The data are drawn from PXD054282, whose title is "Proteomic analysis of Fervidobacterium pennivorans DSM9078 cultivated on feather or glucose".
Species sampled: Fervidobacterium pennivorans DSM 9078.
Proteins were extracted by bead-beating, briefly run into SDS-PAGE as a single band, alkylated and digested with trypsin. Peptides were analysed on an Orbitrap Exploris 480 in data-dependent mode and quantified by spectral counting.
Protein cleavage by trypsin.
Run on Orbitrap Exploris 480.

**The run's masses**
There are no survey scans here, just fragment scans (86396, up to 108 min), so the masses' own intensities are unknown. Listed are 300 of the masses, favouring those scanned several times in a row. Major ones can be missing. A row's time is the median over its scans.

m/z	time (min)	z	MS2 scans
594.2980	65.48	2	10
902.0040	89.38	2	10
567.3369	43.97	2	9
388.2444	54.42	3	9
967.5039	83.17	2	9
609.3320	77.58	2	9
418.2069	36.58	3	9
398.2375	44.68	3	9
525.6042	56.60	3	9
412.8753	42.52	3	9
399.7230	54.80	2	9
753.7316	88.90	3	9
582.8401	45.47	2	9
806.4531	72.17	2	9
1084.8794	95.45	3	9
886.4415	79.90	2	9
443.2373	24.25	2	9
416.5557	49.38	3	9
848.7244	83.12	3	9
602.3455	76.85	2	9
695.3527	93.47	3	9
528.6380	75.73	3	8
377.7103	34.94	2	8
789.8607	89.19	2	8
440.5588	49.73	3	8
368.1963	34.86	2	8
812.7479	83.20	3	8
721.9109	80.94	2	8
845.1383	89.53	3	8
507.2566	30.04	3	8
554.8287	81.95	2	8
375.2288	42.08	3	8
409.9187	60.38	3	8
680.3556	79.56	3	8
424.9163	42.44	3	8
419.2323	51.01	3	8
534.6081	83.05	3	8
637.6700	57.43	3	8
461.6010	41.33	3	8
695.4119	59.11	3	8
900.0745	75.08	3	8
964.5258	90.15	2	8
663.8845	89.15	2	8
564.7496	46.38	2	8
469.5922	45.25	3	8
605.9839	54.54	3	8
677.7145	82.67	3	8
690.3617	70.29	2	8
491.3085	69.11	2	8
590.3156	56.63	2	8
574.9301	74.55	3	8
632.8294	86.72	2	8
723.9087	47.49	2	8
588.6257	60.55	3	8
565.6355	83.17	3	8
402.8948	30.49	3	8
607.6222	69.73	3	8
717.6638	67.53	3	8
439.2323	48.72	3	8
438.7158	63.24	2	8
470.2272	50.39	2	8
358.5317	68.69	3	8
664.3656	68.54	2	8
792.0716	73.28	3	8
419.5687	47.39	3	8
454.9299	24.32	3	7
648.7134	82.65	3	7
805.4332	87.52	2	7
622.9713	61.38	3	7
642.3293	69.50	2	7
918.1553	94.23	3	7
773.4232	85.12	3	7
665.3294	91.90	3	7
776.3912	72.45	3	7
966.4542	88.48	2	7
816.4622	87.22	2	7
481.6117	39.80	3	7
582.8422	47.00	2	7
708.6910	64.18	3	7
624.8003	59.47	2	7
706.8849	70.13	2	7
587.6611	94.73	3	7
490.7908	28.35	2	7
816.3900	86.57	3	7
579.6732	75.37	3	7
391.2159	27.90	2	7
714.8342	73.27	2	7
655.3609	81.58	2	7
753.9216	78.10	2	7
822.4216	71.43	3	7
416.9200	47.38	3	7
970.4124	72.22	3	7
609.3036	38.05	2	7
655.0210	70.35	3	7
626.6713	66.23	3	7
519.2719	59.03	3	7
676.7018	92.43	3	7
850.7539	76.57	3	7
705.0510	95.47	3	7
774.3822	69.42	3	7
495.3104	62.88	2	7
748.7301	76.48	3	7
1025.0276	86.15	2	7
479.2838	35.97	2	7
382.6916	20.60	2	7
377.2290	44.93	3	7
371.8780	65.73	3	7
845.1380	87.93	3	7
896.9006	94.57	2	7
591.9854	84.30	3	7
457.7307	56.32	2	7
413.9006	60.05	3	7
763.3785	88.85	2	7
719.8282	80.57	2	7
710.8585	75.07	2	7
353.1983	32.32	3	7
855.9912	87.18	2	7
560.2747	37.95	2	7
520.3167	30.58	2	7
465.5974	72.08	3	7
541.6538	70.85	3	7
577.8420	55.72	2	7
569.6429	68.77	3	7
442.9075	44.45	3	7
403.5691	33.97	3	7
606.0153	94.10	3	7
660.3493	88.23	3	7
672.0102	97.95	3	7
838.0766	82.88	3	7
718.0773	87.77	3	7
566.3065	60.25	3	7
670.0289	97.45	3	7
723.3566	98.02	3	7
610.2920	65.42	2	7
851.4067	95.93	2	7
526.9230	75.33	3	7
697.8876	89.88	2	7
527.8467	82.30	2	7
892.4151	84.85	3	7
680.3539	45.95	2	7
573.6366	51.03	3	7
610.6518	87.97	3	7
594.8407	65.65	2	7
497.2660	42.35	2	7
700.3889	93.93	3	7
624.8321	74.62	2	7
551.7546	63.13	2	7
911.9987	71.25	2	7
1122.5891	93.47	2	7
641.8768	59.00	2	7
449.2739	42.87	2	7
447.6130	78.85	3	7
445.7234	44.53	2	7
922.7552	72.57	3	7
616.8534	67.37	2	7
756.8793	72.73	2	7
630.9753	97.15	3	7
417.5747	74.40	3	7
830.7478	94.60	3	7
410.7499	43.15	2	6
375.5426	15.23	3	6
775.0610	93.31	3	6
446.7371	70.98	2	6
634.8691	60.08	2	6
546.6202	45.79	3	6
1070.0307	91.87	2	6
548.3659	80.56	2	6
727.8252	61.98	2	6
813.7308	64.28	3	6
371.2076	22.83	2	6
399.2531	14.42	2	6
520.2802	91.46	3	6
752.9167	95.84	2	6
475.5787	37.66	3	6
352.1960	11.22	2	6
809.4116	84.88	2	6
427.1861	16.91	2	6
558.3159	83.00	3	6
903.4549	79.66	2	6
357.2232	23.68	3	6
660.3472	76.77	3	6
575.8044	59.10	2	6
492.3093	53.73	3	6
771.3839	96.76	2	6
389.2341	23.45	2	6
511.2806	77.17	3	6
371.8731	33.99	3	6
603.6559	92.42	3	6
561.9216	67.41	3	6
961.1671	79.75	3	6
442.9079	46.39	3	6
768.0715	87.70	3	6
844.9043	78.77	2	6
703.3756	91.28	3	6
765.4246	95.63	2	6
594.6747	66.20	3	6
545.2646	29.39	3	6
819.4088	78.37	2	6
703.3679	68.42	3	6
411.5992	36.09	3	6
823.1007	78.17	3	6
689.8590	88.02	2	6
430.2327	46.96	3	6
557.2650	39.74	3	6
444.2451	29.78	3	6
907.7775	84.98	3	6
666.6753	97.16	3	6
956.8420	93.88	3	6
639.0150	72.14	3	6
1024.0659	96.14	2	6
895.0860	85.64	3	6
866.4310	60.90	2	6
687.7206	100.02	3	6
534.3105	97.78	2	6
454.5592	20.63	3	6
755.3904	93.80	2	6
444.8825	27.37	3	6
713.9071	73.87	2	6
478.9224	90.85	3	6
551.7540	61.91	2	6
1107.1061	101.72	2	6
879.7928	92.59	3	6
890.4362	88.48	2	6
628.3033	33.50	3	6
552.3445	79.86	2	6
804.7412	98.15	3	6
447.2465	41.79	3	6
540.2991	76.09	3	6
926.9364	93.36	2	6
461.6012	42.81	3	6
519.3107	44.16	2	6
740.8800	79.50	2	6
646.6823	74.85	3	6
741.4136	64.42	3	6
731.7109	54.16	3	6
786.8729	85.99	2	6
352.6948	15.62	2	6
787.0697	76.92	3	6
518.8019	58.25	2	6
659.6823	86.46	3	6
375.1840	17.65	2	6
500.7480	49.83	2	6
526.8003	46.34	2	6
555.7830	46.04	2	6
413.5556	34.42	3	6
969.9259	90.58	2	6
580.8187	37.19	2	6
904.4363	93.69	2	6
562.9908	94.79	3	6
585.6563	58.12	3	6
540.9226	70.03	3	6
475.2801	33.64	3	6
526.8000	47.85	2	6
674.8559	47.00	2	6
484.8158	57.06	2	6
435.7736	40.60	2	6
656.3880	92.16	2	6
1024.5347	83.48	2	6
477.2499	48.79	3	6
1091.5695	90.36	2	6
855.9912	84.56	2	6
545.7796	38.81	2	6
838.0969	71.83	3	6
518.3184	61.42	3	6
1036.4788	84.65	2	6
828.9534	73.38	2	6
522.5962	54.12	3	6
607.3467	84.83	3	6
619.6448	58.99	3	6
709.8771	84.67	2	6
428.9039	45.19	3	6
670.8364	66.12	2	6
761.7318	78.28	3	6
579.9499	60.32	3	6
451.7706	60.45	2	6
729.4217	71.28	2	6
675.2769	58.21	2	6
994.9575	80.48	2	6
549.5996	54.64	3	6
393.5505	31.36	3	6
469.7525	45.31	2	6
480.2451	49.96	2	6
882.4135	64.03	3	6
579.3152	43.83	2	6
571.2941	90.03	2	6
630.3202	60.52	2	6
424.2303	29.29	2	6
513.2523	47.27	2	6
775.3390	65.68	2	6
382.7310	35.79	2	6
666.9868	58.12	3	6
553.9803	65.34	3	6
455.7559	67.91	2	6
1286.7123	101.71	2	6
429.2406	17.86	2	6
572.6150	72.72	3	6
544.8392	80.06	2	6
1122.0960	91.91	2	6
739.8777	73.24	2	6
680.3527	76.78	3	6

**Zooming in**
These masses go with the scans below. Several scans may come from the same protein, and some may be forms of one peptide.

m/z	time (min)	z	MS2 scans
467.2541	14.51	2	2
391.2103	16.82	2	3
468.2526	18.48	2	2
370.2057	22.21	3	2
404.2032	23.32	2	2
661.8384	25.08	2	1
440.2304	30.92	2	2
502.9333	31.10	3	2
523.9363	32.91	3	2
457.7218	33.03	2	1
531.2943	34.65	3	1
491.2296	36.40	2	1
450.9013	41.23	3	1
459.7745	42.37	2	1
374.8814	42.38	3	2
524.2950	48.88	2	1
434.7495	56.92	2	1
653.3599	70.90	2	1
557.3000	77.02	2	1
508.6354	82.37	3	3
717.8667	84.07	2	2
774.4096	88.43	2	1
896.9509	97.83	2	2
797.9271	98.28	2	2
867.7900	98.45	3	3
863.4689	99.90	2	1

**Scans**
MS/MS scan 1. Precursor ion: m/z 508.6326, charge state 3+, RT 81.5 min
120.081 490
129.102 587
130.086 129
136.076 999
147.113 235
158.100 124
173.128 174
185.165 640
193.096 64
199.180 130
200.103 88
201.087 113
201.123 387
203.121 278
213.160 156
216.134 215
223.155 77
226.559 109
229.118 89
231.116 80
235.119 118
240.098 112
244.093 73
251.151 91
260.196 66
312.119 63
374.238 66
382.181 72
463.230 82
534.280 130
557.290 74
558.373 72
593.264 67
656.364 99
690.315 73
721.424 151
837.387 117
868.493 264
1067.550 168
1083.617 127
Interpreted peaks: 147.113: y1+ +K, 260.196: y2+ +I, 374.238: y3+ +N, 721.424: y6+ +YAL, 868.493: y7+ +F, 1083.617: y9+ +SK, 656.364: y11++ +DI, 213.160: b2+ +LV, 129.102: y1-H2O+, 130.086: y1-NH3+, 185.165: a2+, 173.128: internal IS-CO, 201.123: internal IS, 216.134: internal SK, 229.118: internal DI, 120.081: immonium F, 136.076: immonium Y
Putative peptide: LVDISKFYALNIK (prob. 0.99)
Source protein: DUF3187 family protein (Ferpe_1441, H9UDB9)

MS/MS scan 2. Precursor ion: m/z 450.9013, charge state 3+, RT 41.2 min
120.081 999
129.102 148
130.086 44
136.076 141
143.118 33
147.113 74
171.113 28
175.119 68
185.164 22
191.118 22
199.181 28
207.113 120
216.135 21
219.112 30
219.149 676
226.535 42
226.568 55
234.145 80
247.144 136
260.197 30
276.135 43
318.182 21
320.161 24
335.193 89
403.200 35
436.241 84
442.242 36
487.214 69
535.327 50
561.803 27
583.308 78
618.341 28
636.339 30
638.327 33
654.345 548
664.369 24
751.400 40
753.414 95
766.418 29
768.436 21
Interpreted peaks: 147.113: y1+ +K, 260.197: y2+ +I, 535.327: y4+ +FQ, 664.369: y5+ +E, 751.400: y6+ +S, 487.214: b4+, 129.102: y1-H2O+, 130.086: y1-NH3+, 120.081: immonium F
Putative peptide: NKEDISEFQIK (prob. 0.99)
Source protein: Aspartate carbamoyltransferase (Ferpe_0278, H9UA76)
Likely co-fragmented peptide: FVAFTTSK, 2+, precursor 450.74. Ions: 234.145: y2+, 247.144: b2+, 318.182: b3+, 335.193: y3+, 436.241: y4+, 583.308: y5+, 654.345: y6+, 753.414: y7+

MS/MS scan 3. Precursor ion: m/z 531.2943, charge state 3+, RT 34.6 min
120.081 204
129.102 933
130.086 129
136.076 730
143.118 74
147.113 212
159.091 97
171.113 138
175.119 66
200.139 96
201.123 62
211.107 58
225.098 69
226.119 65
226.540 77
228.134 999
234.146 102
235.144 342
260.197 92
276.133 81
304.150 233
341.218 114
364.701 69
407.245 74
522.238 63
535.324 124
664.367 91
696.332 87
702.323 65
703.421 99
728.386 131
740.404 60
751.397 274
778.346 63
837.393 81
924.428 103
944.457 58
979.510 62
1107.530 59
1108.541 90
Against scan 2, this peptide measures about 241.18 Da heavier. Recurring here: scan 2's y1+, y2+, y4+, y5+ and y6+. Moved by the same mass: that scan's b4+ to 728.386 (b6+ here).
Interpreted peaks: 147.113: y1+ +K, 260.197: y2+ +I, 535.324: y4+ +FQ, 664.367: y5+ +E, 751.397: y6+ +S, 979.510: y8+ +DI, 728.386: b6+, 364.701: b6++, 129.102: y1-H2O+, 130.086: y1-NH3+, 120.081: immonium F
Putative peptide: LKNKEDISEFQIK (prob. 0.98)
Source protein: Aspartate carbamoyltransferase (Ferpe_0278, H9UA76)

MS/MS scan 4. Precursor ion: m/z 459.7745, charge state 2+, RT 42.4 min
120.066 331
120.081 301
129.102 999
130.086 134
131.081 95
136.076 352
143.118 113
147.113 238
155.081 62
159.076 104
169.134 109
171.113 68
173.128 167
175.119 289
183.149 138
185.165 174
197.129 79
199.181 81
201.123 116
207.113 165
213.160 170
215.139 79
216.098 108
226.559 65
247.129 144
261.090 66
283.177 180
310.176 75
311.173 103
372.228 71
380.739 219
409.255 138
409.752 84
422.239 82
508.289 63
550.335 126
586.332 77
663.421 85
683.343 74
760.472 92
Interpreted peaks: 147.113: y1+ +K, 422.239: y3+ +FQ, 550.335: y4+ +K, 663.421: y5+ +I, 760.472: y6+ +P, 380.739: y6++, 409.255: y7++ +G, 159.076: b2+ +TG, 129.102: y1-H2O+, 130.086: y1-NH3+, 372.228: y6-NH3++, 131.081: a2+, 120.081: immonium F
Putative peptide: TGPIKFQK (prob. 0.99)
Source protein: NADH:ubiquinone oxidoreductase, subunit RnfD (Ferpe_0907, H9UBX5)

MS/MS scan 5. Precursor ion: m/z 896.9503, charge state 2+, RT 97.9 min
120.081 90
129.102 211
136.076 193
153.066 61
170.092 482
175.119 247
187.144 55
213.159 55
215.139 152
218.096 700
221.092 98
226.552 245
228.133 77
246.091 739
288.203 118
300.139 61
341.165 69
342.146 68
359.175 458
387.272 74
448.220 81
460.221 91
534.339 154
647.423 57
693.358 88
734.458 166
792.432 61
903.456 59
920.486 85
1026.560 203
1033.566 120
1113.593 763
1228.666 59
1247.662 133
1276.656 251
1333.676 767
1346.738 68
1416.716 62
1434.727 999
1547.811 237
Interpreted peaks: 175.119: y1+ +R, 288.203: y2+ +L, 387.272: y3+ +V, 534.339: y4+ +F, 647.423: y5+ +I, 734.458: y6+ +S, 1026.560: y8+ +EY, 1113.593: y9+ +S, 1276.656: y10+ +Y, 1333.676: y11+ +G, 1434.727: y12+ +T, 1547.811: y13+ +L, 246.091: b2+ +NM, 359.175: b3+ +L, 460.221: b4+ +T, 1416.716: y12-H2O+, 341.165: b3-H2O+, 342.146: b3-NH3+, 218.096: a2+, 187.144: internal LT-CO, 213.159: internal VL, 215.139: internal LT, 221.092: internal GY, 120.081: immonium F, 136.076: immonium Y
Putative peptide: NMLTGYSEYSIFVLR (prob. 0.99)
Source protein: Aspartate carbamoyltransferase (Ferpe_0278, H9UA76)

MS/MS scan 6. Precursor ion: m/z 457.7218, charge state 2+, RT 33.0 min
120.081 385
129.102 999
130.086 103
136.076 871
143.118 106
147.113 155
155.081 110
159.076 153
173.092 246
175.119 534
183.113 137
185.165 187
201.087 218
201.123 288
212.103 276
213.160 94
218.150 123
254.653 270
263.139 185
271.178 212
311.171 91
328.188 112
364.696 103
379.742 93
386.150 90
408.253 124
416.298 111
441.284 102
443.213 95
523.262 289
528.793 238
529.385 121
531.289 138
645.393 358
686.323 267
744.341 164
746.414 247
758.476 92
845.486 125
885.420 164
Interpreted peaks: 175.119: y1+ +R, 523.262: y5+, 686.323: y6+ +Y, 201.123: a2+, 120.081: immonium F, 136.076: immonium Y
Putative peptide: EVYGGFSR (prob. 0.90)
Source protein: NADH:ubiquinone oxidoreductase, subunit RnfD (Ferpe_0907, H9UBX5)

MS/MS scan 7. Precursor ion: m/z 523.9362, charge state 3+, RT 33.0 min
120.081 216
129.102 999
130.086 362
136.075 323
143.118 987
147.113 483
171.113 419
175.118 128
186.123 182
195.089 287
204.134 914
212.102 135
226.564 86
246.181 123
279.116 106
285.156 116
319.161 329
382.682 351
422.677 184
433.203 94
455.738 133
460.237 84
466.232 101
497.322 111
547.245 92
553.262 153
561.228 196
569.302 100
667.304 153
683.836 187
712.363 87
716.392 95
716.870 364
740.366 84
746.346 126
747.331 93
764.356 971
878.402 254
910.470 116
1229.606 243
Interpreted peaks: 147.113: y1+ +K, 204.134: y2+ +G, 319.161: y3+ +D, 433.203: y5+ +GG, 547.245: y6+ +N, 716.870: y14++, 195.089: b2+ +HG, 910.470: b8+, 455.738: b8++, 569.302: b10++ +IN, 683.836: b13++ +GGD, 129.102: y1-H2O+, 130.086: y1-NH3+, 186.123: y2-H2O+, 120.081: immonium F
Putative peptide: HGIMRPAFINGGDGK (prob. 0.99)
Source protein: Aspartate carbamoyltransferase (Ferpe_0278, H9UA76)
Likely co-fragmented peptide: GLNPNSFDGK, 2+, precursor 524.76. Ions: 171.113: b2+, 285.156: b3+, 466.232: y4+, 553.262: y5+, 667.304: y6+, 764.356: y7+, 878.402: y8+

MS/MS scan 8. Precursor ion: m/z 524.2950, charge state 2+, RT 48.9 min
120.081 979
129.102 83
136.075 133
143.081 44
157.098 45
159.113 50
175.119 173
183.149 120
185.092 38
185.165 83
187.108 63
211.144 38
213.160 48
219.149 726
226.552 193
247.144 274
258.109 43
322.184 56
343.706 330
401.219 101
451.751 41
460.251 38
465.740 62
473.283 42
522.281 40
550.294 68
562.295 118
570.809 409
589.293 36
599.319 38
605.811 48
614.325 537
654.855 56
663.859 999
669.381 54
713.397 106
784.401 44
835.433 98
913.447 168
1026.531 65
Interpreted peaks: 175.119: y1+ +R, 460.251: y4+ +PST, 589.293: y5+ +E, 835.433: y7+ +FV, 213.160: b2+ +IV, 185.165: a2+, 120.081: immonium F
Putative peptide: IVFVEPSTR (prob. 0.55); other (prob. 0.45)
Source protein: Aspartate carbamoyltransferase (Ferpe_0278, H9UA76), if the peptide is right

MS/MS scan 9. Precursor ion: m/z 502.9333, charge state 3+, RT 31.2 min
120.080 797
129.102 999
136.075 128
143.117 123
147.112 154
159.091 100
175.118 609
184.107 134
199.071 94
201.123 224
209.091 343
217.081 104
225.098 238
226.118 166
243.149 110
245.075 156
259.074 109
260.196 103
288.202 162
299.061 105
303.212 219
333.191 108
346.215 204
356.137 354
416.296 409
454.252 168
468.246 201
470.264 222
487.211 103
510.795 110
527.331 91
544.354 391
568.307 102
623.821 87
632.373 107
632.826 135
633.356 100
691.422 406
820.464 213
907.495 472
Relative to scan 2, this peptide measures about 156.10 Da heavier. Shared peaks include that scan's b4+. Shifted by that mass: that scan's y1+ to 303.212 (y2+ here), y2+ to 416.296 (y3+ here), y4+ to 691.422 (y5+ here), y5+ to 820.464 (y6+ here), y6+ to 907.495 (y7+ here).
Interpreted peaks: 175.118: y1+ +R, 303.212: y2+ +K, 416.296: y3+ +I, 544.354: y4+ +Q, 691.422: y5+ +F, 346.215: y5++, 820.464: y6+ +E, 907.495: y7+ +S, 454.252: y7++, 510.795: y8++ +I, 568.307: y9++ +D, 632.826: y10++ +E, 487.211: b4+, 527.331: y4-NH3+, 623.821: y10-H2O++, 226.118: b2-NH3+, 199.071: internal SE-H2O, 201.123: internal IS, 217.081: internal SE, 245.075: internal ED, 120.080: immonium F
Putative peptide: NKEDISEFQIKR (prob. 0.99)
Source protein: Aspartate carbamoyltransferase (Ferpe_0278, H9UA76)

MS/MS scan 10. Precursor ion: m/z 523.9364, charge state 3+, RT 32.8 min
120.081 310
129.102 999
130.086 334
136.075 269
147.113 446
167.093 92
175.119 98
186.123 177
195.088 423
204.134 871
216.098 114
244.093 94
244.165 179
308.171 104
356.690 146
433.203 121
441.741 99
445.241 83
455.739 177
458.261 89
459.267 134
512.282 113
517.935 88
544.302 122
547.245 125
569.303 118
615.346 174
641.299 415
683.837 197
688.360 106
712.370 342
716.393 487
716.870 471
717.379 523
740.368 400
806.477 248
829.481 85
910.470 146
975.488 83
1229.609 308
The same precursor as scan 7 and at about the same time. Recurring here: scan 7's b8++, b10++, b13++, y1+, y2+, y5+, y6+ and y14++.
Interpreted peaks: 147.113: y1+ +K, 204.134: y2+ +G, 433.203: y5+ +GGD, 547.245: y6+ +N, 975.488: y10+, 688.360: y13++ +IMR, 716.870: y14++ +G, 195.088: b2+ +HG, 308.171: b3+ +I, 910.470: b8+, 455.739: b8++, 512.282: b9++ +I, 569.303: b10++ +N, 683.837: b13++ +GGD, 129.102: y1-H2O+, 130.086: y1-NH3+, 186.123: y2-H2O+, 167.093: a2+, 517.935: parent-H2O+++, 120.081: immonium F, 717.379: y14++ isotope
Putative peptide: HGIMRPAFINGGDGK (prob. 0.99)
Source protein: Aspartate carbamoyltransferase (Ferpe_0278, H9UA76)

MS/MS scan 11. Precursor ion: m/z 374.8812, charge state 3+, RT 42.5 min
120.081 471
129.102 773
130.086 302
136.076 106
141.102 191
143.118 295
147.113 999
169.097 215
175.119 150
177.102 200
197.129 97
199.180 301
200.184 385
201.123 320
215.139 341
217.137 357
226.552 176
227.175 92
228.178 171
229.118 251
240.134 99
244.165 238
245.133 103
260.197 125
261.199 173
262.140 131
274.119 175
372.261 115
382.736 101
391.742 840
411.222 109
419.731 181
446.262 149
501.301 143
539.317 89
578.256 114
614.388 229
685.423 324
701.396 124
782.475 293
Interpreted peaks: 147.113: y1+ +K, 701.396: b7+, 129.102: y1-H2O+, 130.086: y1-NH3+, 177.102: a2+, 120.081: immonium F
Putative peptide: GFTGPIKFQK (prob. 0.60); other (prob. 0.40)
Source protein: NADH:ubiquinone oxidoreductase, subunit RnfD (Ferpe_0907, H9UBX5), if the peptide is right
Likely co-fragmented peptide: VELPALEKPK, 3+, precursor 375.23. Ions: 229.118: b2+, 244.165: y2+, 372.261: y3+, 501.301: y4+, 614.388: y5+, 685.423: y6+, 782.475: y7+

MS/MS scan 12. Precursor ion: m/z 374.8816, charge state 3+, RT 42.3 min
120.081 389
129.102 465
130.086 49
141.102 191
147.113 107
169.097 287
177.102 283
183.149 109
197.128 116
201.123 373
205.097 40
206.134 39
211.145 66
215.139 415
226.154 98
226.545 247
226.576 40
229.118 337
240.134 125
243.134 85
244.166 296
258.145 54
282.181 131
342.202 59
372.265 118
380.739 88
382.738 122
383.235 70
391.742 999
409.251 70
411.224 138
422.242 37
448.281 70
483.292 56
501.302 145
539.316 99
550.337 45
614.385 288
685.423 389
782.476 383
Compared with scan 4, the neutral mass is about 204.09 Da heavier. Recurring here: that scan's y1+, y3+, y4+, y6++ and y7++.
Interpreted peaks: 147.113: y1+ +K, 422.242: y3+ +FQ, 550.337: y4+ +K, 380.739: y6++ +PI, 409.251: y7++ +G, 205.097: b2+ +GF, 129.102: y1-H2O+, 130.086: y1-NH3+, 258.145: y2-NH3+, 342.202: b7-H2O++, 177.102: a2+, 120.081: immonium F
Putative peptide: GFTGPIKFQK (prob. 0.99)
Source protein: NADH:ubiquinone oxidoreductase, subunit RnfD (Ferpe_0907, H9UBX5)
Likely co-fragmented peptide: VELPALEKPK, 3+, precursor 375.23. Ions: 229.118: b2+, 244.166: y2+, 501.302: y4+, 614.385: y5+, 685.423: y6+, 782.476: y7+

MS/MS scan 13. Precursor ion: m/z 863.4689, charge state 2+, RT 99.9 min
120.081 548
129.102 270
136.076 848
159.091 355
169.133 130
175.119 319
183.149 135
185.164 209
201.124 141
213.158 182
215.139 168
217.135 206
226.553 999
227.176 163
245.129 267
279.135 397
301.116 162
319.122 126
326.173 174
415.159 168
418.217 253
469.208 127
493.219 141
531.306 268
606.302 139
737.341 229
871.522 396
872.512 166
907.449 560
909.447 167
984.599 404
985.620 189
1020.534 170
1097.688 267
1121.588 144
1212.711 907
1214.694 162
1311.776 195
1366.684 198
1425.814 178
Interpreted peaks: 175.119: y1+ +R, 418.217: y3+ +GW, 531.306: y4+ +L, 871.522: y7+ +NLL, 984.599: y8+ +L, 1097.688: y9+ +L, 1212.711: y10+ +D, 1311.776: y11+ +V, 1425.814: y12+ +N, 301.116: b3+ +DGQ, 415.159: b4+ +N, 159.091: immonium W
Putative peptide: DGQNVDLLNLLLGWR (prob. 0.99)
Source protein: NADH:ubiquinone oxidoreductase, subunit RnfD (Ferpe_0907, H9UBX5)
Likely co-fragmented peptide: VINTPGANSISVAELTIGLMIAC(+57.02)SR, 3+, precursor 863.12. Ions: 213.158: b2+, 493.219: y4+, 606.302: y5+, 737.341: y6+, 907.449: y8+, 1020.534: y9+, 1121.588: y10+

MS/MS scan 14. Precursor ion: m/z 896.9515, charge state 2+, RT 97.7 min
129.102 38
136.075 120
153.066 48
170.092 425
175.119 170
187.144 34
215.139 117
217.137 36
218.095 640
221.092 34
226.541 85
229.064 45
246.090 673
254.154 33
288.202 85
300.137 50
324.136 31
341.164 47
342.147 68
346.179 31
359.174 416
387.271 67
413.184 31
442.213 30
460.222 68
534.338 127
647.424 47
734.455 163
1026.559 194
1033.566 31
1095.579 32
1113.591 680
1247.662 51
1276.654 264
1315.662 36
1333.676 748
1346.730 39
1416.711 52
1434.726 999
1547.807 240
The same precursor as scan 5 and at about the same time. Shared peaks include that scan's y5+, y6+, y8+, y9+, y10+, y11+, y12+ and y13+.
Interpreted peaks: 175.119: y1+ +R, 288.202: y2+ +L, 387.271: y3+ +V, 534.338: y4+ +F, 647.424: y5+ +I, 734.455: y6+ +S, 1026.559: y8+ +EY, 1113.591: y9+ +S, 1276.654: y10+ +Y, 1333.676: y11+ +G, 1434.726: y12+ +T, 1547.807: y13+ +L, 246.090: b2+ +NM, 359.174: b3+ +L, 460.222: b4+ +T, 1095.579: y9-H2O+, 1315.662: y11-H2O+, 1416.711: y12-H2O+, 229.064: b2-NH3+, 341.164: b3-H2O+, 342.147: b3-NH3+, 442.213: b4-H2O+, 218.095: a2+, 187.144: internal LT-CO, 215.139: internal LT, 221.092: internal GY, 346.179: internal MLT, 136.075: immonium Y
Putative peptide: NMLTGYSEYSIFVLR (prob. 0.99)
Source protein: Aspartate carbamoyltransferase (Ferpe_0278, H9UA76)

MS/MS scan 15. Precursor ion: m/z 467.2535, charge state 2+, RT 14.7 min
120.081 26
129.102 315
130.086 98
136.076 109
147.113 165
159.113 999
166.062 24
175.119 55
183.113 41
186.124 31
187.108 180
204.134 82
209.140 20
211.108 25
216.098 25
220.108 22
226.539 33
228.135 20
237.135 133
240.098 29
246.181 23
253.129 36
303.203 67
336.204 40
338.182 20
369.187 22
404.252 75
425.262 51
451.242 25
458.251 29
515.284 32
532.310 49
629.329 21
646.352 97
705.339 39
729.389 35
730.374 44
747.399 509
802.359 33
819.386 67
Interpreted peaks: 147.113: y1+ +K, 246.181: y2+ +V, 303.203: y3+ +G, 404.252: y4+ +T, 532.310: y5+ +Q, 646.352: y6+ +N, 747.399: y7+ +T, 187.108: b2+ +SV, 129.102: y1-H2O+, 130.086: y1-NH3+, 515.284: y5-NH3+, 629.329: y6-NH3+, 729.389: y7-H2O+, 730.374: y7-NH3+, 159.113: a2+, 458.251: parent-H2O++, 216.098: internal TN
Putative peptide: SVTNQTGVK (prob. 0.99)
Source protein: DUF3187 family protein (Ferpe_1441, H9UDB9)

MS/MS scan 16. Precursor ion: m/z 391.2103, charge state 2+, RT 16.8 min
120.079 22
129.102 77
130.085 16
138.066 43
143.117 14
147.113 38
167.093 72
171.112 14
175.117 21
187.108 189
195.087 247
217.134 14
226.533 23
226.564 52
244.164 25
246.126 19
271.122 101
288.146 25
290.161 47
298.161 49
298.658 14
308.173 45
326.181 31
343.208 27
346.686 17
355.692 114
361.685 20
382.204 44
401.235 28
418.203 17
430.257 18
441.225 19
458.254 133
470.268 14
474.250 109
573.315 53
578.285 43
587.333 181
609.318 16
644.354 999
Relative to scan 10, this peptide measures about 788.38 Da lighter. The peaks in common include scan 10's b2+ and b3+. Shifted by that mass: that scan's y10+ to 187.108 (y2+ here).
Interpreted peaks: 187.108: y2+ +PA, 343.208: y3+ +R, 474.250: y4+ +M, 587.333: y5+ +I, 644.354: y6+ +G, 195.087: b2+ +HG, 308.173: b3+ +I, 298.161: b5++ +MR, 346.686: b6++ +P, 326.181: y3-NH3+, 290.161: b3-H2O+, 578.285: b5-NH3+, 167.093: a2+, 382.204: parent-H2O++, 143.117: internal GI-CO, 171.112: internal GI, 288.146: internal MR, 401.235: internal IMR, 458.254: internal GIMR
Putative peptide: HGIMRPA (prob. 0.99)
Source protein: Aspartate carbamoyltransferase (Ferpe_0278, H9UA76)

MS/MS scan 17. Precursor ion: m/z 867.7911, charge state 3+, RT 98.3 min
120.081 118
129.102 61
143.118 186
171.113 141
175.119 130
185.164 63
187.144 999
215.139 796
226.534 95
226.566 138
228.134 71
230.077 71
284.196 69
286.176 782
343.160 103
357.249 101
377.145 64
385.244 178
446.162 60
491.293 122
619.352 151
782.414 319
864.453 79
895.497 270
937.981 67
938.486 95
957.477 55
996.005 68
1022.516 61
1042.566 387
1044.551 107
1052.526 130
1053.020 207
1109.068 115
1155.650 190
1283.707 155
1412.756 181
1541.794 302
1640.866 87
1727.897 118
Interpreted peaks: 175.119: y1+ +R, 491.293: y4+ +STK, 619.352: y5+ +Q, 782.414: y6+ +Y, 895.497: y7+ +L, 1042.566: y8+ +F, 1155.650: y9+ +L, 1283.707: y10+ +Q, 1412.756: y11+ +E, 1541.794: y12+ +E, 1640.866: y13+ +V, 1727.897: y14+ +S, 864.453: y14++, 937.981: y15++ +F, 1052.526: y17++ +ND, 1109.068: y18++ +I, 215.139: b2+ +TL, 286.176: b3+ +A, 385.244: b4+ +V, 187.144: a2+, 357.249: a4+, 143.118: internal AV-CO, 171.113: internal AV, 228.134: internal IN, 230.077: internal ND, 284.196: internal LAV, 343.160: internal IND, 377.145: internal NDF, 120.081: immonium F, 938.486: y15++ isotope, 1053.020: y17++ isotope
Putative peptide: TLAVINDFSVEEQLFLYQSTKR (prob. 0.99)
Source protein: Aspartate carbamoyltransferase (Ferpe_0278, H9UA76)

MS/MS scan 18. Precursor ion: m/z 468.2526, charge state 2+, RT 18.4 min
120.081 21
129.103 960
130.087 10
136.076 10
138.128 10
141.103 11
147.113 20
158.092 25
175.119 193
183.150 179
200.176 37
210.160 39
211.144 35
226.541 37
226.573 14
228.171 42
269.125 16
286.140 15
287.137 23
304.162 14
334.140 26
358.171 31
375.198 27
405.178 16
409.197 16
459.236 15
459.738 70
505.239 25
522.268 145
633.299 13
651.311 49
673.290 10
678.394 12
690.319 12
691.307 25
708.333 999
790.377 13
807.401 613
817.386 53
Interpreted peaks: 175.119: y1+ +R, 304.162: y2+ +E, 375.198: y3+ +A, 522.268: y4+ +F, 651.311: y5+ +E, 708.333: y6+ +G, 807.401: y7+ +V, 228.171: b2+ +KV, 158.092: y1-NH3+, 287.137: y2-NH3+, 358.171: y3-NH3+, 505.239: y4-NH3+, 633.299: y5-H2O+, 690.319: y6-H2O+, 691.307: y6-NH3+, 790.377: y7-NH3+, 210.160: b2-H2O+, 211.144: b2-NH3+, 200.176: a2+, 459.738: parent-NH3++, 286.140: internal VGE, 334.140: internal GEF, 405.178: internal GEFA, 120.081: immonium F
Putative peptide: KVGEFAER (prob. 0.99)
Source protein: Aspartate carbamoyltransferase (Ferpe_0278, H9UA76)

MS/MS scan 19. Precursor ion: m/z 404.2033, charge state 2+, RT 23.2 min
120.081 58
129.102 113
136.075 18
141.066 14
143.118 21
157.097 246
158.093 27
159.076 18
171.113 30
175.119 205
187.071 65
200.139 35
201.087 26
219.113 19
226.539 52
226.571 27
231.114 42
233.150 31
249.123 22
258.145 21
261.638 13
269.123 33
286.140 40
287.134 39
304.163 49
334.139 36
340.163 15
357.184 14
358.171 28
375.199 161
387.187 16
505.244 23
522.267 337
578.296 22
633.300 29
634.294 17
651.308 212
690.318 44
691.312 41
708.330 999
Relative to scan 18, the neutral mass is about 128.10 Da lighter. Recurring here: that scan's y1+, y2+, y3+, y4+, y5+ and y6+.
Interpreted peaks: 175.119: y1+ +R, 304.163: y2+ +E, 375.199: y3+ +A, 522.267: y4+ +F, 261.638: y4++, 651.308: y5+ +E, 708.330: y6+ +G, 157.097: b2+ +VG, 286.140: b3+ +E, 158.093: y1-NH3+, 287.134: y2-NH3+, 357.184: y3-H2O+, 358.171: y3-NH3+, 505.244: y4-NH3+, 690.318: y6-H2O+, 691.312: y6-NH3+, 129.102: a2+, 258.145: a3+, 159.076: internal GE-CO, 187.071: internal GE, 201.087: internal AE, 219.113: internal FA, 334.139: internal GEF, 120.081: immonium F
Putative peptide: VGEFAER (prob. 0.99)
Source protein: Aspartate carbamoyltransferase (Ferpe_0278, H9UA76)

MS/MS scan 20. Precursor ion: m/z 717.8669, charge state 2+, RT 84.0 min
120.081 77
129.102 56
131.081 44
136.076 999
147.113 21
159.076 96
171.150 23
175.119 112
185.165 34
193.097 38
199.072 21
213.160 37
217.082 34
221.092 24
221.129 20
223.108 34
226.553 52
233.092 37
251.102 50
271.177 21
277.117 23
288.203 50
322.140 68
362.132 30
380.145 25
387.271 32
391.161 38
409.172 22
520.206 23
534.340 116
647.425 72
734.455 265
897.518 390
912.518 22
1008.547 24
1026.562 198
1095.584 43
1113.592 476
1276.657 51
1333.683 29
Compared with scan 5, the neutral mass is about 358.17 Da lighter. The peaks in common include scan 5's y3+, y4+, y5+, y6+, y8+, y9+, y10+ and y11+.
Interpreted peaks: 175.119: y1+ +R, 288.203: y2+ +L, 387.271: y3+ +V, 534.340: y4+ +F, 647.425: y5+ +I, 734.455: y6+ +S, 897.518: y7+ +Y, 1026.562: y8+ +E, 1113.592: y9+ +S, 1276.657: y10+ +Y, 1333.683: y11+ +G, 159.076: b2+ +TG, 322.140: b3+ +Y, 409.172: b4+ +S, 271.177: y2-NH3+, 1008.547: y8-H2O+, 1095.584: y9-H2O+, 391.161: b4-H2O+, 520.206: b5-H2O+, 131.081: a2+, 185.165: internal VL-CO, 193.097: internal GY-CO, 199.072: internal SE-H2O, 213.160: internal VL, 217.082: internal SE, 221.092: internal GY, 223.108: internal YS-CO, 233.092: internal YS-H2O, 251.102: internal YS, 362.132: internal YSE-H2O, 380.145: internal YSE, 120.081: immonium F, 136.076: immonium Y
Putative peptide: TGYSEYSIFVLR (prob. 0.99)
Source protein: Aspartate carbamoyltransferase (Ferpe_0278, H9UA76)

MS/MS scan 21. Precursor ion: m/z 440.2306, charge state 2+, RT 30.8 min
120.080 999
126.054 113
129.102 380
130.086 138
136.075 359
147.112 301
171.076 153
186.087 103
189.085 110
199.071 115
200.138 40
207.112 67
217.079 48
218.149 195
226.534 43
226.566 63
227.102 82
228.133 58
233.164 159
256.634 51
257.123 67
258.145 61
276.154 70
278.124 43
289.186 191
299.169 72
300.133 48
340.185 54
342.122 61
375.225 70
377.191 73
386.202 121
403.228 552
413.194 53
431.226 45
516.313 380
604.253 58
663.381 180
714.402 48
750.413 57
Interpreted peaks: 147.112: y1+ +K, 218.149: y2+ +A, 289.186: y3+ +A, 403.228: y4+ +N, 516.313: y5+ +I, 663.381: y6+ +F, 750.413: y7+ +S, 217.079: b2+ +ES, 129.102: y1-H2O+, 130.086: y1-NH3+, 200.138: y2-H2O+, 386.202: y4-NH3+, 199.071: b2-H2O+, 189.085: a2+, 431.226: parent-H2O++, 186.087: internal NA, 228.133: internal IN, 257.123: internal NAA, 299.169: internal INA, 120.080: immonium F
Putative peptide: ESFINAAK (prob. 0.99)
Source protein: Aspartate carbamoyltransferase (Ferpe_0278, H9UA76)

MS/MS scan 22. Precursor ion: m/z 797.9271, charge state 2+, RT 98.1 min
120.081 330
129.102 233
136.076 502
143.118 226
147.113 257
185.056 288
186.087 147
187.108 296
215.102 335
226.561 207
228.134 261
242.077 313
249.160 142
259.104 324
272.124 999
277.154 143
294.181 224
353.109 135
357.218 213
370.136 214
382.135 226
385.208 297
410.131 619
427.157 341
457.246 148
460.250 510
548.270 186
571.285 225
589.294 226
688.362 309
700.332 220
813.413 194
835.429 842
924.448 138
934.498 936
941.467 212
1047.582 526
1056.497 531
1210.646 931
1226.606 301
Interpreted peaks: 460.250: y4+, 589.294: y5+ +E, 688.362: y6+ +V, 835.429: y7+ +F, 934.498: y8+ +V, 1047.582: y9+ +I, 1210.646: y10+ +Y, 215.102: b2+ +DV, 272.124: b3+ +G, 385.208: b4+ +I, 548.270: b5+ +Y, 571.285: y5-H2O+, 187.108: a2+, 249.160: internal IY-CO, 277.154: internal IY, 120.081: immonium F, 136.076: immonium Y
Putative peptide: DVGIYIVFVEPSTR (prob. 0.99)
Source protein: Aspartate carbamoyltransferase (Ferpe_0278, H9UA76)

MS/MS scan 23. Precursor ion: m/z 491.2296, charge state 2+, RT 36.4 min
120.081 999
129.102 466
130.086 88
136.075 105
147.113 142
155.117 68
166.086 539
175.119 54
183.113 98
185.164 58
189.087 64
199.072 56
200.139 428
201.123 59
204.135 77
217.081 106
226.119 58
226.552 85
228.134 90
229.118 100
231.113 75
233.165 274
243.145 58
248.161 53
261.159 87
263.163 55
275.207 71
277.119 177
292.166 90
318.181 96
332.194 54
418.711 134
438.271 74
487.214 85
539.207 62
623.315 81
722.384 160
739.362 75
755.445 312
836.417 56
Interpreted peaks: 166.086: y1+ +F, 243.145: b2+ +NK, 487.214: b4+ +ED, 277.119: y2-H2O+, 226.119: b2-NH3+, 120.081: immonium F
Putative peptide: NKEDISEF (prob. 0.50); other (prob. 0.50)
Source protein: Aspartate carbamoyltransferase (Ferpe_0278, H9UA76), if the peptide is right

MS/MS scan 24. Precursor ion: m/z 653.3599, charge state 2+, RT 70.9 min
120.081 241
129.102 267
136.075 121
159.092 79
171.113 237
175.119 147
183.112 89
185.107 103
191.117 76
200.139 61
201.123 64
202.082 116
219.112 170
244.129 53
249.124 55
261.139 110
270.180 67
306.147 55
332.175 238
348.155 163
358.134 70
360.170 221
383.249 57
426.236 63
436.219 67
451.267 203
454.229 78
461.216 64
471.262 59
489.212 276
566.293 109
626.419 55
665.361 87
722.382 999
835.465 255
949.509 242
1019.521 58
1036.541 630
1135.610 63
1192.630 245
Interpreted peaks: 175.119: y1+ +R, 451.267: y3+ +YL, 566.293: y4+ +D, 665.361: y5+ +V, 722.382: y6+ +G, 835.465: y7+ +I, 949.509: y8+ +N, 1036.541: y9+ +S, 1135.610: y10+ +V, 1192.630: y11+ +G, 171.113: b2+ +IG, 270.180: b3+ +V, 1019.521: y9-NH3+, 454.229: b5-NH3+, 202.082: internal SN, 244.129: internal GVS, 136.075: immonium Y
Putative peptide: IGVSNIGVDYLR (prob. 0.99)
Source protein: DUF3187 family protein (Ferpe_1441, H9UDB9)

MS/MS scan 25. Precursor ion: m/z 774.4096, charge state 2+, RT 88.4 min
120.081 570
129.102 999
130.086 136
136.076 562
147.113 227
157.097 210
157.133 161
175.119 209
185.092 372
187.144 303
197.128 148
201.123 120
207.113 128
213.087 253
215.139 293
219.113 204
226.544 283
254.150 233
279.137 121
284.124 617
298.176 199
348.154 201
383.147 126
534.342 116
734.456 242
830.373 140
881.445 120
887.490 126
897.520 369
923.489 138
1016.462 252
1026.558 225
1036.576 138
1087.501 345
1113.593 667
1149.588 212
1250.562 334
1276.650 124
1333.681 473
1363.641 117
Against scan 20, the neutral mass is about 113.09 Da heavier. Shared peaks include that scan's y1+, y4+, y6+, y7+, y8+, y9+, y10+ and y11+.
Interpreted peaks: 175.119: y1+ +R, 534.342: y4+ +FVL, 734.456: y6+ +SI, 897.520: y7+ +Y, 1026.558: y8+ +E, 1113.593: y9+ +S, 1276.650: y10+ +Y, 1333.681: y11+ +G, 215.139: b2+ +LT, 197.128: b2-H2O+, 254.150: b3-H2O+, 187.144: a2+, 201.123: internal SI, 120.081: immonium F, 136.076: immonium Y
Putative peptide: LTGYSEYSIFVLR (prob. 0.99)
Source protein: Aspartate carbamoyltransferase (Ferpe_0278, H9UA76)

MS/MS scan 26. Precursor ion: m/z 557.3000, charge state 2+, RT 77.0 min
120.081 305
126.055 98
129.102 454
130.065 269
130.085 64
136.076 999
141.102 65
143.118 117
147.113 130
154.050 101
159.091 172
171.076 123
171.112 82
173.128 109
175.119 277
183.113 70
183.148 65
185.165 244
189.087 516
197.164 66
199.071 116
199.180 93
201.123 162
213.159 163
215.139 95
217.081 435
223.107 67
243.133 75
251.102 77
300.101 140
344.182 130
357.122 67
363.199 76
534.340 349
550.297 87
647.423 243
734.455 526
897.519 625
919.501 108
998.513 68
Compared with scan 20, this peptide measures about 321.13 Da lighter. Shared peaks include that scan's y1+, y4+, y5+, y6+ and y7+.
Interpreted peaks: 175.119: y1+ +R, 534.340: y4+ +FVL, 647.423: y5+ +I, 734.455: y6+ +S, 897.519: y7+ +Y, 217.081: b2+ +SE, 199.071: b2-H2O+, 189.087: a2+, 173.128: internal SI-CO, 183.113: internal SI-H2O, 185.165: internal VL-CO, 201.123: internal SI, 213.159: internal VL, 223.107: internal YS-CO, 251.102: internal YS, 120.081: immonium F, 136.076: immonium Y
Putative peptide: SEYSIFVLR (prob. 0.99)
Source protein: Aspartate carbamoyltransferase (Ferpe_0278, H9UA76)

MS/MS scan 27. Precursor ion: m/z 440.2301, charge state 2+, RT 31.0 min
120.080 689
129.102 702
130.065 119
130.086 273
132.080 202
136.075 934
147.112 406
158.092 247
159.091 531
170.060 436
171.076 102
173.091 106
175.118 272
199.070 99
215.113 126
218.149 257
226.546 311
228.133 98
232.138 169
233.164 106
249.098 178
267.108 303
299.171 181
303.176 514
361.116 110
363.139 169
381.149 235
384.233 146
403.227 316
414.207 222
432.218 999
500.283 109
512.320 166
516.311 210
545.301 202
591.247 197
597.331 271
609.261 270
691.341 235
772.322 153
The same precursor as scan 21 and at about the same time. Recurring here: scan 21's y1+, y2+, y4+ and y5+.
Interpreted peaks: 147.112: y1+ +K, 218.149: y2+ +A, 403.227: y4+ +NA, 516.311: y5+ +I, 129.102: y1-H2O+, 130.086: y1-NH3+, 199.070: b2-H2O+, 120.080: immonium F
Putative peptide: ESFINAAK (prob. 0.70); other (prob. 0.30)
Source protein: Aspartate carbamoyltransferase (Ferpe_0278, H9UA76), if the peptide is right
Likely co-fragmented peptide: EHNIDYIEAGR, 3+, precursor 439.54. Ions: 175.118: y1+, 267.108: b2+, 303.176: y3+, 381.149: b3+, 432.218: y4+, 545.301: y5+, 609.261: b5+, 772.322: b6+

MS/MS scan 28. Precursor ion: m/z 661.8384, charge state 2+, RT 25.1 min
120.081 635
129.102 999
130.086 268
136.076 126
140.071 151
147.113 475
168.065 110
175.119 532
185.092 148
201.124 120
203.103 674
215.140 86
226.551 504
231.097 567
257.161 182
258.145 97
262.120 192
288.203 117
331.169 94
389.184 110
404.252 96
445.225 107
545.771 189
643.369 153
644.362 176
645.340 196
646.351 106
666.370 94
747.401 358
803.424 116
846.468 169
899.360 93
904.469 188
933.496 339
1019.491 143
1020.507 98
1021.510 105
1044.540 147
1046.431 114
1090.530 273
Relative to scan 15, this peptide measures about 389.17 Da heavier. Recurring here: scan 15's y1+, y4+, y6+ and y7+.
Interpreted peaks: 147.113: y1+ +K, 404.252: y4+ +TGV, 646.351: y6+ +NQ, 747.401: y7+ +T, 846.468: y8+ +V, 933.496: y9+ +S, 262.120: b2+ +FN, 129.102: y1-H2O+, 130.086: y1-NH3+, 1044.540: y10-NH3+, 258.145: internal TGV, 120.081: immonium F
Putative peptide: FNQSVTNQTGVK (prob. 0.99)
Source protein: DUF3187 family protein (Ferpe_1441, H9UDB9)

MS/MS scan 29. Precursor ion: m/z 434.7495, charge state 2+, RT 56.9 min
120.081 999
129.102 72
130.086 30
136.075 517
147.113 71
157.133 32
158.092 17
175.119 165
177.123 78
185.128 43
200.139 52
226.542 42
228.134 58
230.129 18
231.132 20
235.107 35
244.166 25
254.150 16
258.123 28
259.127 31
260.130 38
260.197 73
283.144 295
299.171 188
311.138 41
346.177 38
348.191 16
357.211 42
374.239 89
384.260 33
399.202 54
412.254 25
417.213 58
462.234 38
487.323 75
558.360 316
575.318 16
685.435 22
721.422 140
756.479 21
Relative to scan 1, this peptide measures about 655.39 Da lighter. The peaks in common include scan 1's y1+, y2+, y3+ and y6+.
Interpreted peaks: 147.113: y1+ +K, 260.197: y2+ +I, 374.239: y3+ +N, 487.323: y4+ +L, 244.166: y4++, 558.360: y5+ +A, 721.422: y6+ +Y, 311.138: b2+ +FY, 129.102: y1-H2O+, 130.086: y1-NH3+, 357.211: y3-NH3+, 283.144: a2+, 157.133: internal AL-CO, 185.128: internal AL, 200.139: internal LN-CO, 228.134: internal LN, 235.107: internal YA, 299.171: internal ALN, 348.191: internal YAL, 412.254: internal ALNI, 462.234: internal YALN, 120.081: immonium F, 136.075: immonium Y
Putative peptide: FYALNIK (prob. 0.99)
Source protein: DUF3187 family protein (Ferpe_1441, H9UDB9)

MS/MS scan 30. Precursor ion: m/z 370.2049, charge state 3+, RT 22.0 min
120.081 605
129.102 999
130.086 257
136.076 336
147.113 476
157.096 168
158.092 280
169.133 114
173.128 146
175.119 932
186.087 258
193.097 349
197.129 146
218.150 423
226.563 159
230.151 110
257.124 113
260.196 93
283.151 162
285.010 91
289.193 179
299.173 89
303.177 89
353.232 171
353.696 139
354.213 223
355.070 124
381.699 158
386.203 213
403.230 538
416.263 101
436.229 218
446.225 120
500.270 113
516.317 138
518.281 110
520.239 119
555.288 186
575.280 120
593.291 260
Relative to scan 21, the neutral mass is about 229.15 Da heavier. Shared peaks include scan 21's y1+, y2+, y4+ and y5+. Shifted by that mass: that scan's b2+ to 446.225 (b4+ here).
Interpreted peaks: 147.113: y1+ +K, 218.150: y2+ +A, 403.230: y4+ +NA, 516.317: y5+ +I, 230.151: b2+ +TK, 446.225: b4+ +ES, 593.291: b5+ +F, 353.696: b6++ +I, 129.102: y1-H2O+, 130.086: y1-NH3+, 386.203: y4-NH3+, 575.280: b5-H2O+, 257.124: internal NAA, 299.173: internal INA, 120.081: immonium F
Putative peptide: TKESFINAAK (prob. 0.99)
Source protein: Aspartate carbamoyltransferase (Ferpe_0278, H9UA76)

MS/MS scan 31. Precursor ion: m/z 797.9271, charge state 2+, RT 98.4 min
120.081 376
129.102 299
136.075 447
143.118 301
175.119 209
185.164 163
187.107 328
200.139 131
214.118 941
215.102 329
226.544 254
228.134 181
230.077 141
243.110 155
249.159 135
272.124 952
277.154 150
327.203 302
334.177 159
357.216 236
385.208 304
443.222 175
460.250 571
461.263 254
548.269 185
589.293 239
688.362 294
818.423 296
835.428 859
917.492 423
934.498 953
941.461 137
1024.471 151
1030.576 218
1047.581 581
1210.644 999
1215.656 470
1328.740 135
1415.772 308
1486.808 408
The same precursor as scan 22 and at about the same time. The peaks in common include that scan's b5+, y4+, y5+, y6+, y7+, y8+, y9+ and y10+.
Interpreted peaks: 175.119: y1+ +R, 460.250: y4+ +PST, 589.293: y5+ +E, 688.362: y6+ +V, 835.428: y7+ +F, 934.498: y8+ +V, 1047.581: y9+ +I, 1210.644: y10+ +Y, 215.102: b2+ +DV, 272.124: b3+ +G, 385.208: b4+ +I, 548.269: b5+ +Y, 443.222: y4-NH3+, 187.107: a2+, 249.159: internal IY-CO, 277.154: internal IY, 334.177: internal GIY, 120.081: immonium F, 136.075: immonium Y
Putative peptide: DVGIYIVFVEPSTR (prob. 0.99)
Source protein: Aspartate carbamoyltransferase (Ferpe_0278, H9UA76)

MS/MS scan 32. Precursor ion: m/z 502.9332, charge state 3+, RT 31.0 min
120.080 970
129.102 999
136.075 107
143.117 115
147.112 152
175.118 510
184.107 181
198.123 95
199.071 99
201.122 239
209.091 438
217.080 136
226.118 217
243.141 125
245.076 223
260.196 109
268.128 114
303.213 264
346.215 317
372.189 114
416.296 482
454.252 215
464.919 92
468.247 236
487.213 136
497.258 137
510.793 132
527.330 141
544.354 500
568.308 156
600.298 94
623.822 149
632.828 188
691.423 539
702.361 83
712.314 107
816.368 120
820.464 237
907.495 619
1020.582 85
The same precursor as scan 9 and at about the same time. The peaks in common include scan 9's y5+, y5++, y6+, y7+, y7++, y8++, y9++ and y10++.
Interpreted peaks: 175.118: y1+ +R, 303.213: y2+ +K, 416.296: y3+ +I, 544.354: y4+ +Q, 691.423: y5+ +F, 346.215: y5++, 820.464: y6+ +E, 907.495: y7+ +S, 454.252: y7++, 1020.582: y8+ +I, 510.793: y8++, 568.308: y9++ +D, 632.828: y10++ +E, 464.919: y11+++ +K, 243.141: b2+ +NK, 372.189: b3+ +E, 487.213: b4+ +D, 600.298: b5+ +I, 816.368: b7+ +SE, 527.330: y4-NH3+, 623.822: y10-H2O++, 226.118: b2-NH3+, 497.258: parent-NH3+++, 199.071: internal SE-H2O, 201.122: internal IS, 217.080: internal SE, 245.076: internal ED, 120.080: immonium F
Putative peptide: NKEDISEFQIKR (prob. 0.99)
Source protein: Aspartate carbamoyltransferase (Ferpe_0278, H9UA76)

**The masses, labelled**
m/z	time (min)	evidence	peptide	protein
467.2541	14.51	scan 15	SVTNQTGVK	DUF3187 family protein (H9UDB9)
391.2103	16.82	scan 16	HGIMRPA	Aspartate carbamoyltransferase (H9UA76)
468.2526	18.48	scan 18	KVGEFAER	Aspartate carbamoyltransferase (H9UA76)
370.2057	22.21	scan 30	TKESFINAAK	Aspartate carbamoyltransferase (H9UA76)
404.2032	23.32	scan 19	VGEFAER	Aspartate carbamoyltransferase (H9UA76)
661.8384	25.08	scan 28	FNQSVTNQTGVK	DUF3187 family protein (H9UDB9)
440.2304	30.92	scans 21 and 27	ESFINAAK	Aspartate carbamoyltransferase (H9UA76)
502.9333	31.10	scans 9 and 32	NKEDISEFQIKR	Aspartate carbamoyltransferase (H9UA76)
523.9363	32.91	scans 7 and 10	HGIMRPAFINGGDGK	Aspartate carbamoyltransferase (H9UA76)
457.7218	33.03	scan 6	EVYGGFSR	NADH:ubiquinone oxidoreductase, subunit RnfD (H9UBX5)
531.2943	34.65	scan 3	LKNKEDISEFQIK	Aspartate carbamoyltransferase (H9UA76)
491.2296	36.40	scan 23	NKEDISEF (uncertain)	Aspartate carbamoyltransferase (H9UA76), if the peptide is right
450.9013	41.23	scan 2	NKEDISEFQIK	Aspartate carbamoyltransferase (H9UA76)
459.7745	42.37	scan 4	TGPIKFQK	NADH:ubiquinone oxidoreductase, subunit RnfD (H9UBX5)
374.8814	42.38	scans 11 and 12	GFTGPIKFQK	NADH:ubiquinone oxidoreductase, subunit RnfD (H9UBX5)
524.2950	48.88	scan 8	IVFVEPSTR (uncertain)	Aspartate carbamoyltransferase (H9UA76), if the peptide is right
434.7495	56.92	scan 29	FYALNIK	DUF3187 family protein (H9UDB9)
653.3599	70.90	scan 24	IGVSNIGVDYLR	DUF3187 family protein (H9UDB9)
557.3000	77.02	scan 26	SEYSIFVLR	Aspartate carbamoyltransferase (H9UA76)
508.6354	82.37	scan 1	LVDISKFYALNIK	DUF3187 family protein (H9UDB9)
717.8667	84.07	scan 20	TGYSEYSIFVLR	Aspartate carbamoyltransferase (H9UA76)
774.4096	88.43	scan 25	LTGYSEYSIFVLR	Aspartate carbamoyltransferase (H9UA76)
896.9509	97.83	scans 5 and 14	NMLTGYSEYSIFVLR	Aspartate carbamoyltransferase (H9UA76)
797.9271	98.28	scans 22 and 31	DVGIYIVFVEPSTR	Aspartate carbamoyltransferase (H9UA76)
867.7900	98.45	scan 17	TLAVINDFSVEEQLFLYQSTKR	Aspartate carbamoyltransferase (H9UA76)
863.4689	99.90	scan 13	DGQNVDLLNLLLGWR	NADH:ubiquinone oxidoreductase, subunit RnfD (H9UBX5)

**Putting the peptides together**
- Scans 1, 15, 24, 28 and 29: 5 peptides of DUF3187 family protein (Ferpe_1441, H9UDB9). These scans cover residues 90-102 and 154-177 of its 257 residues.
- Scans 2, 3, 5, 7, 9, 10, 14, 16, 17, 18, 19, 20, 21, 22, 25, 26, 30, 31 and 32: 15 peptides of Aspartate carbamoyltransferase (Ferpe_0278, H9UA76). These scans cover residues 8-29, 34-71, 99-113 and 126-148 of its 522 residues. Scans 8, 23 and 27 may belong here too.
- Scans 4, 6, 12 and 13: 4 peptides of NADH:ubiquinone oxidoreductase, subunit RnfD (Ferpe_0907, H9UBX5). These scans cover residues 2-11, 100-107 and 154-168 of its 318 residues. Scan 11 may belong here too.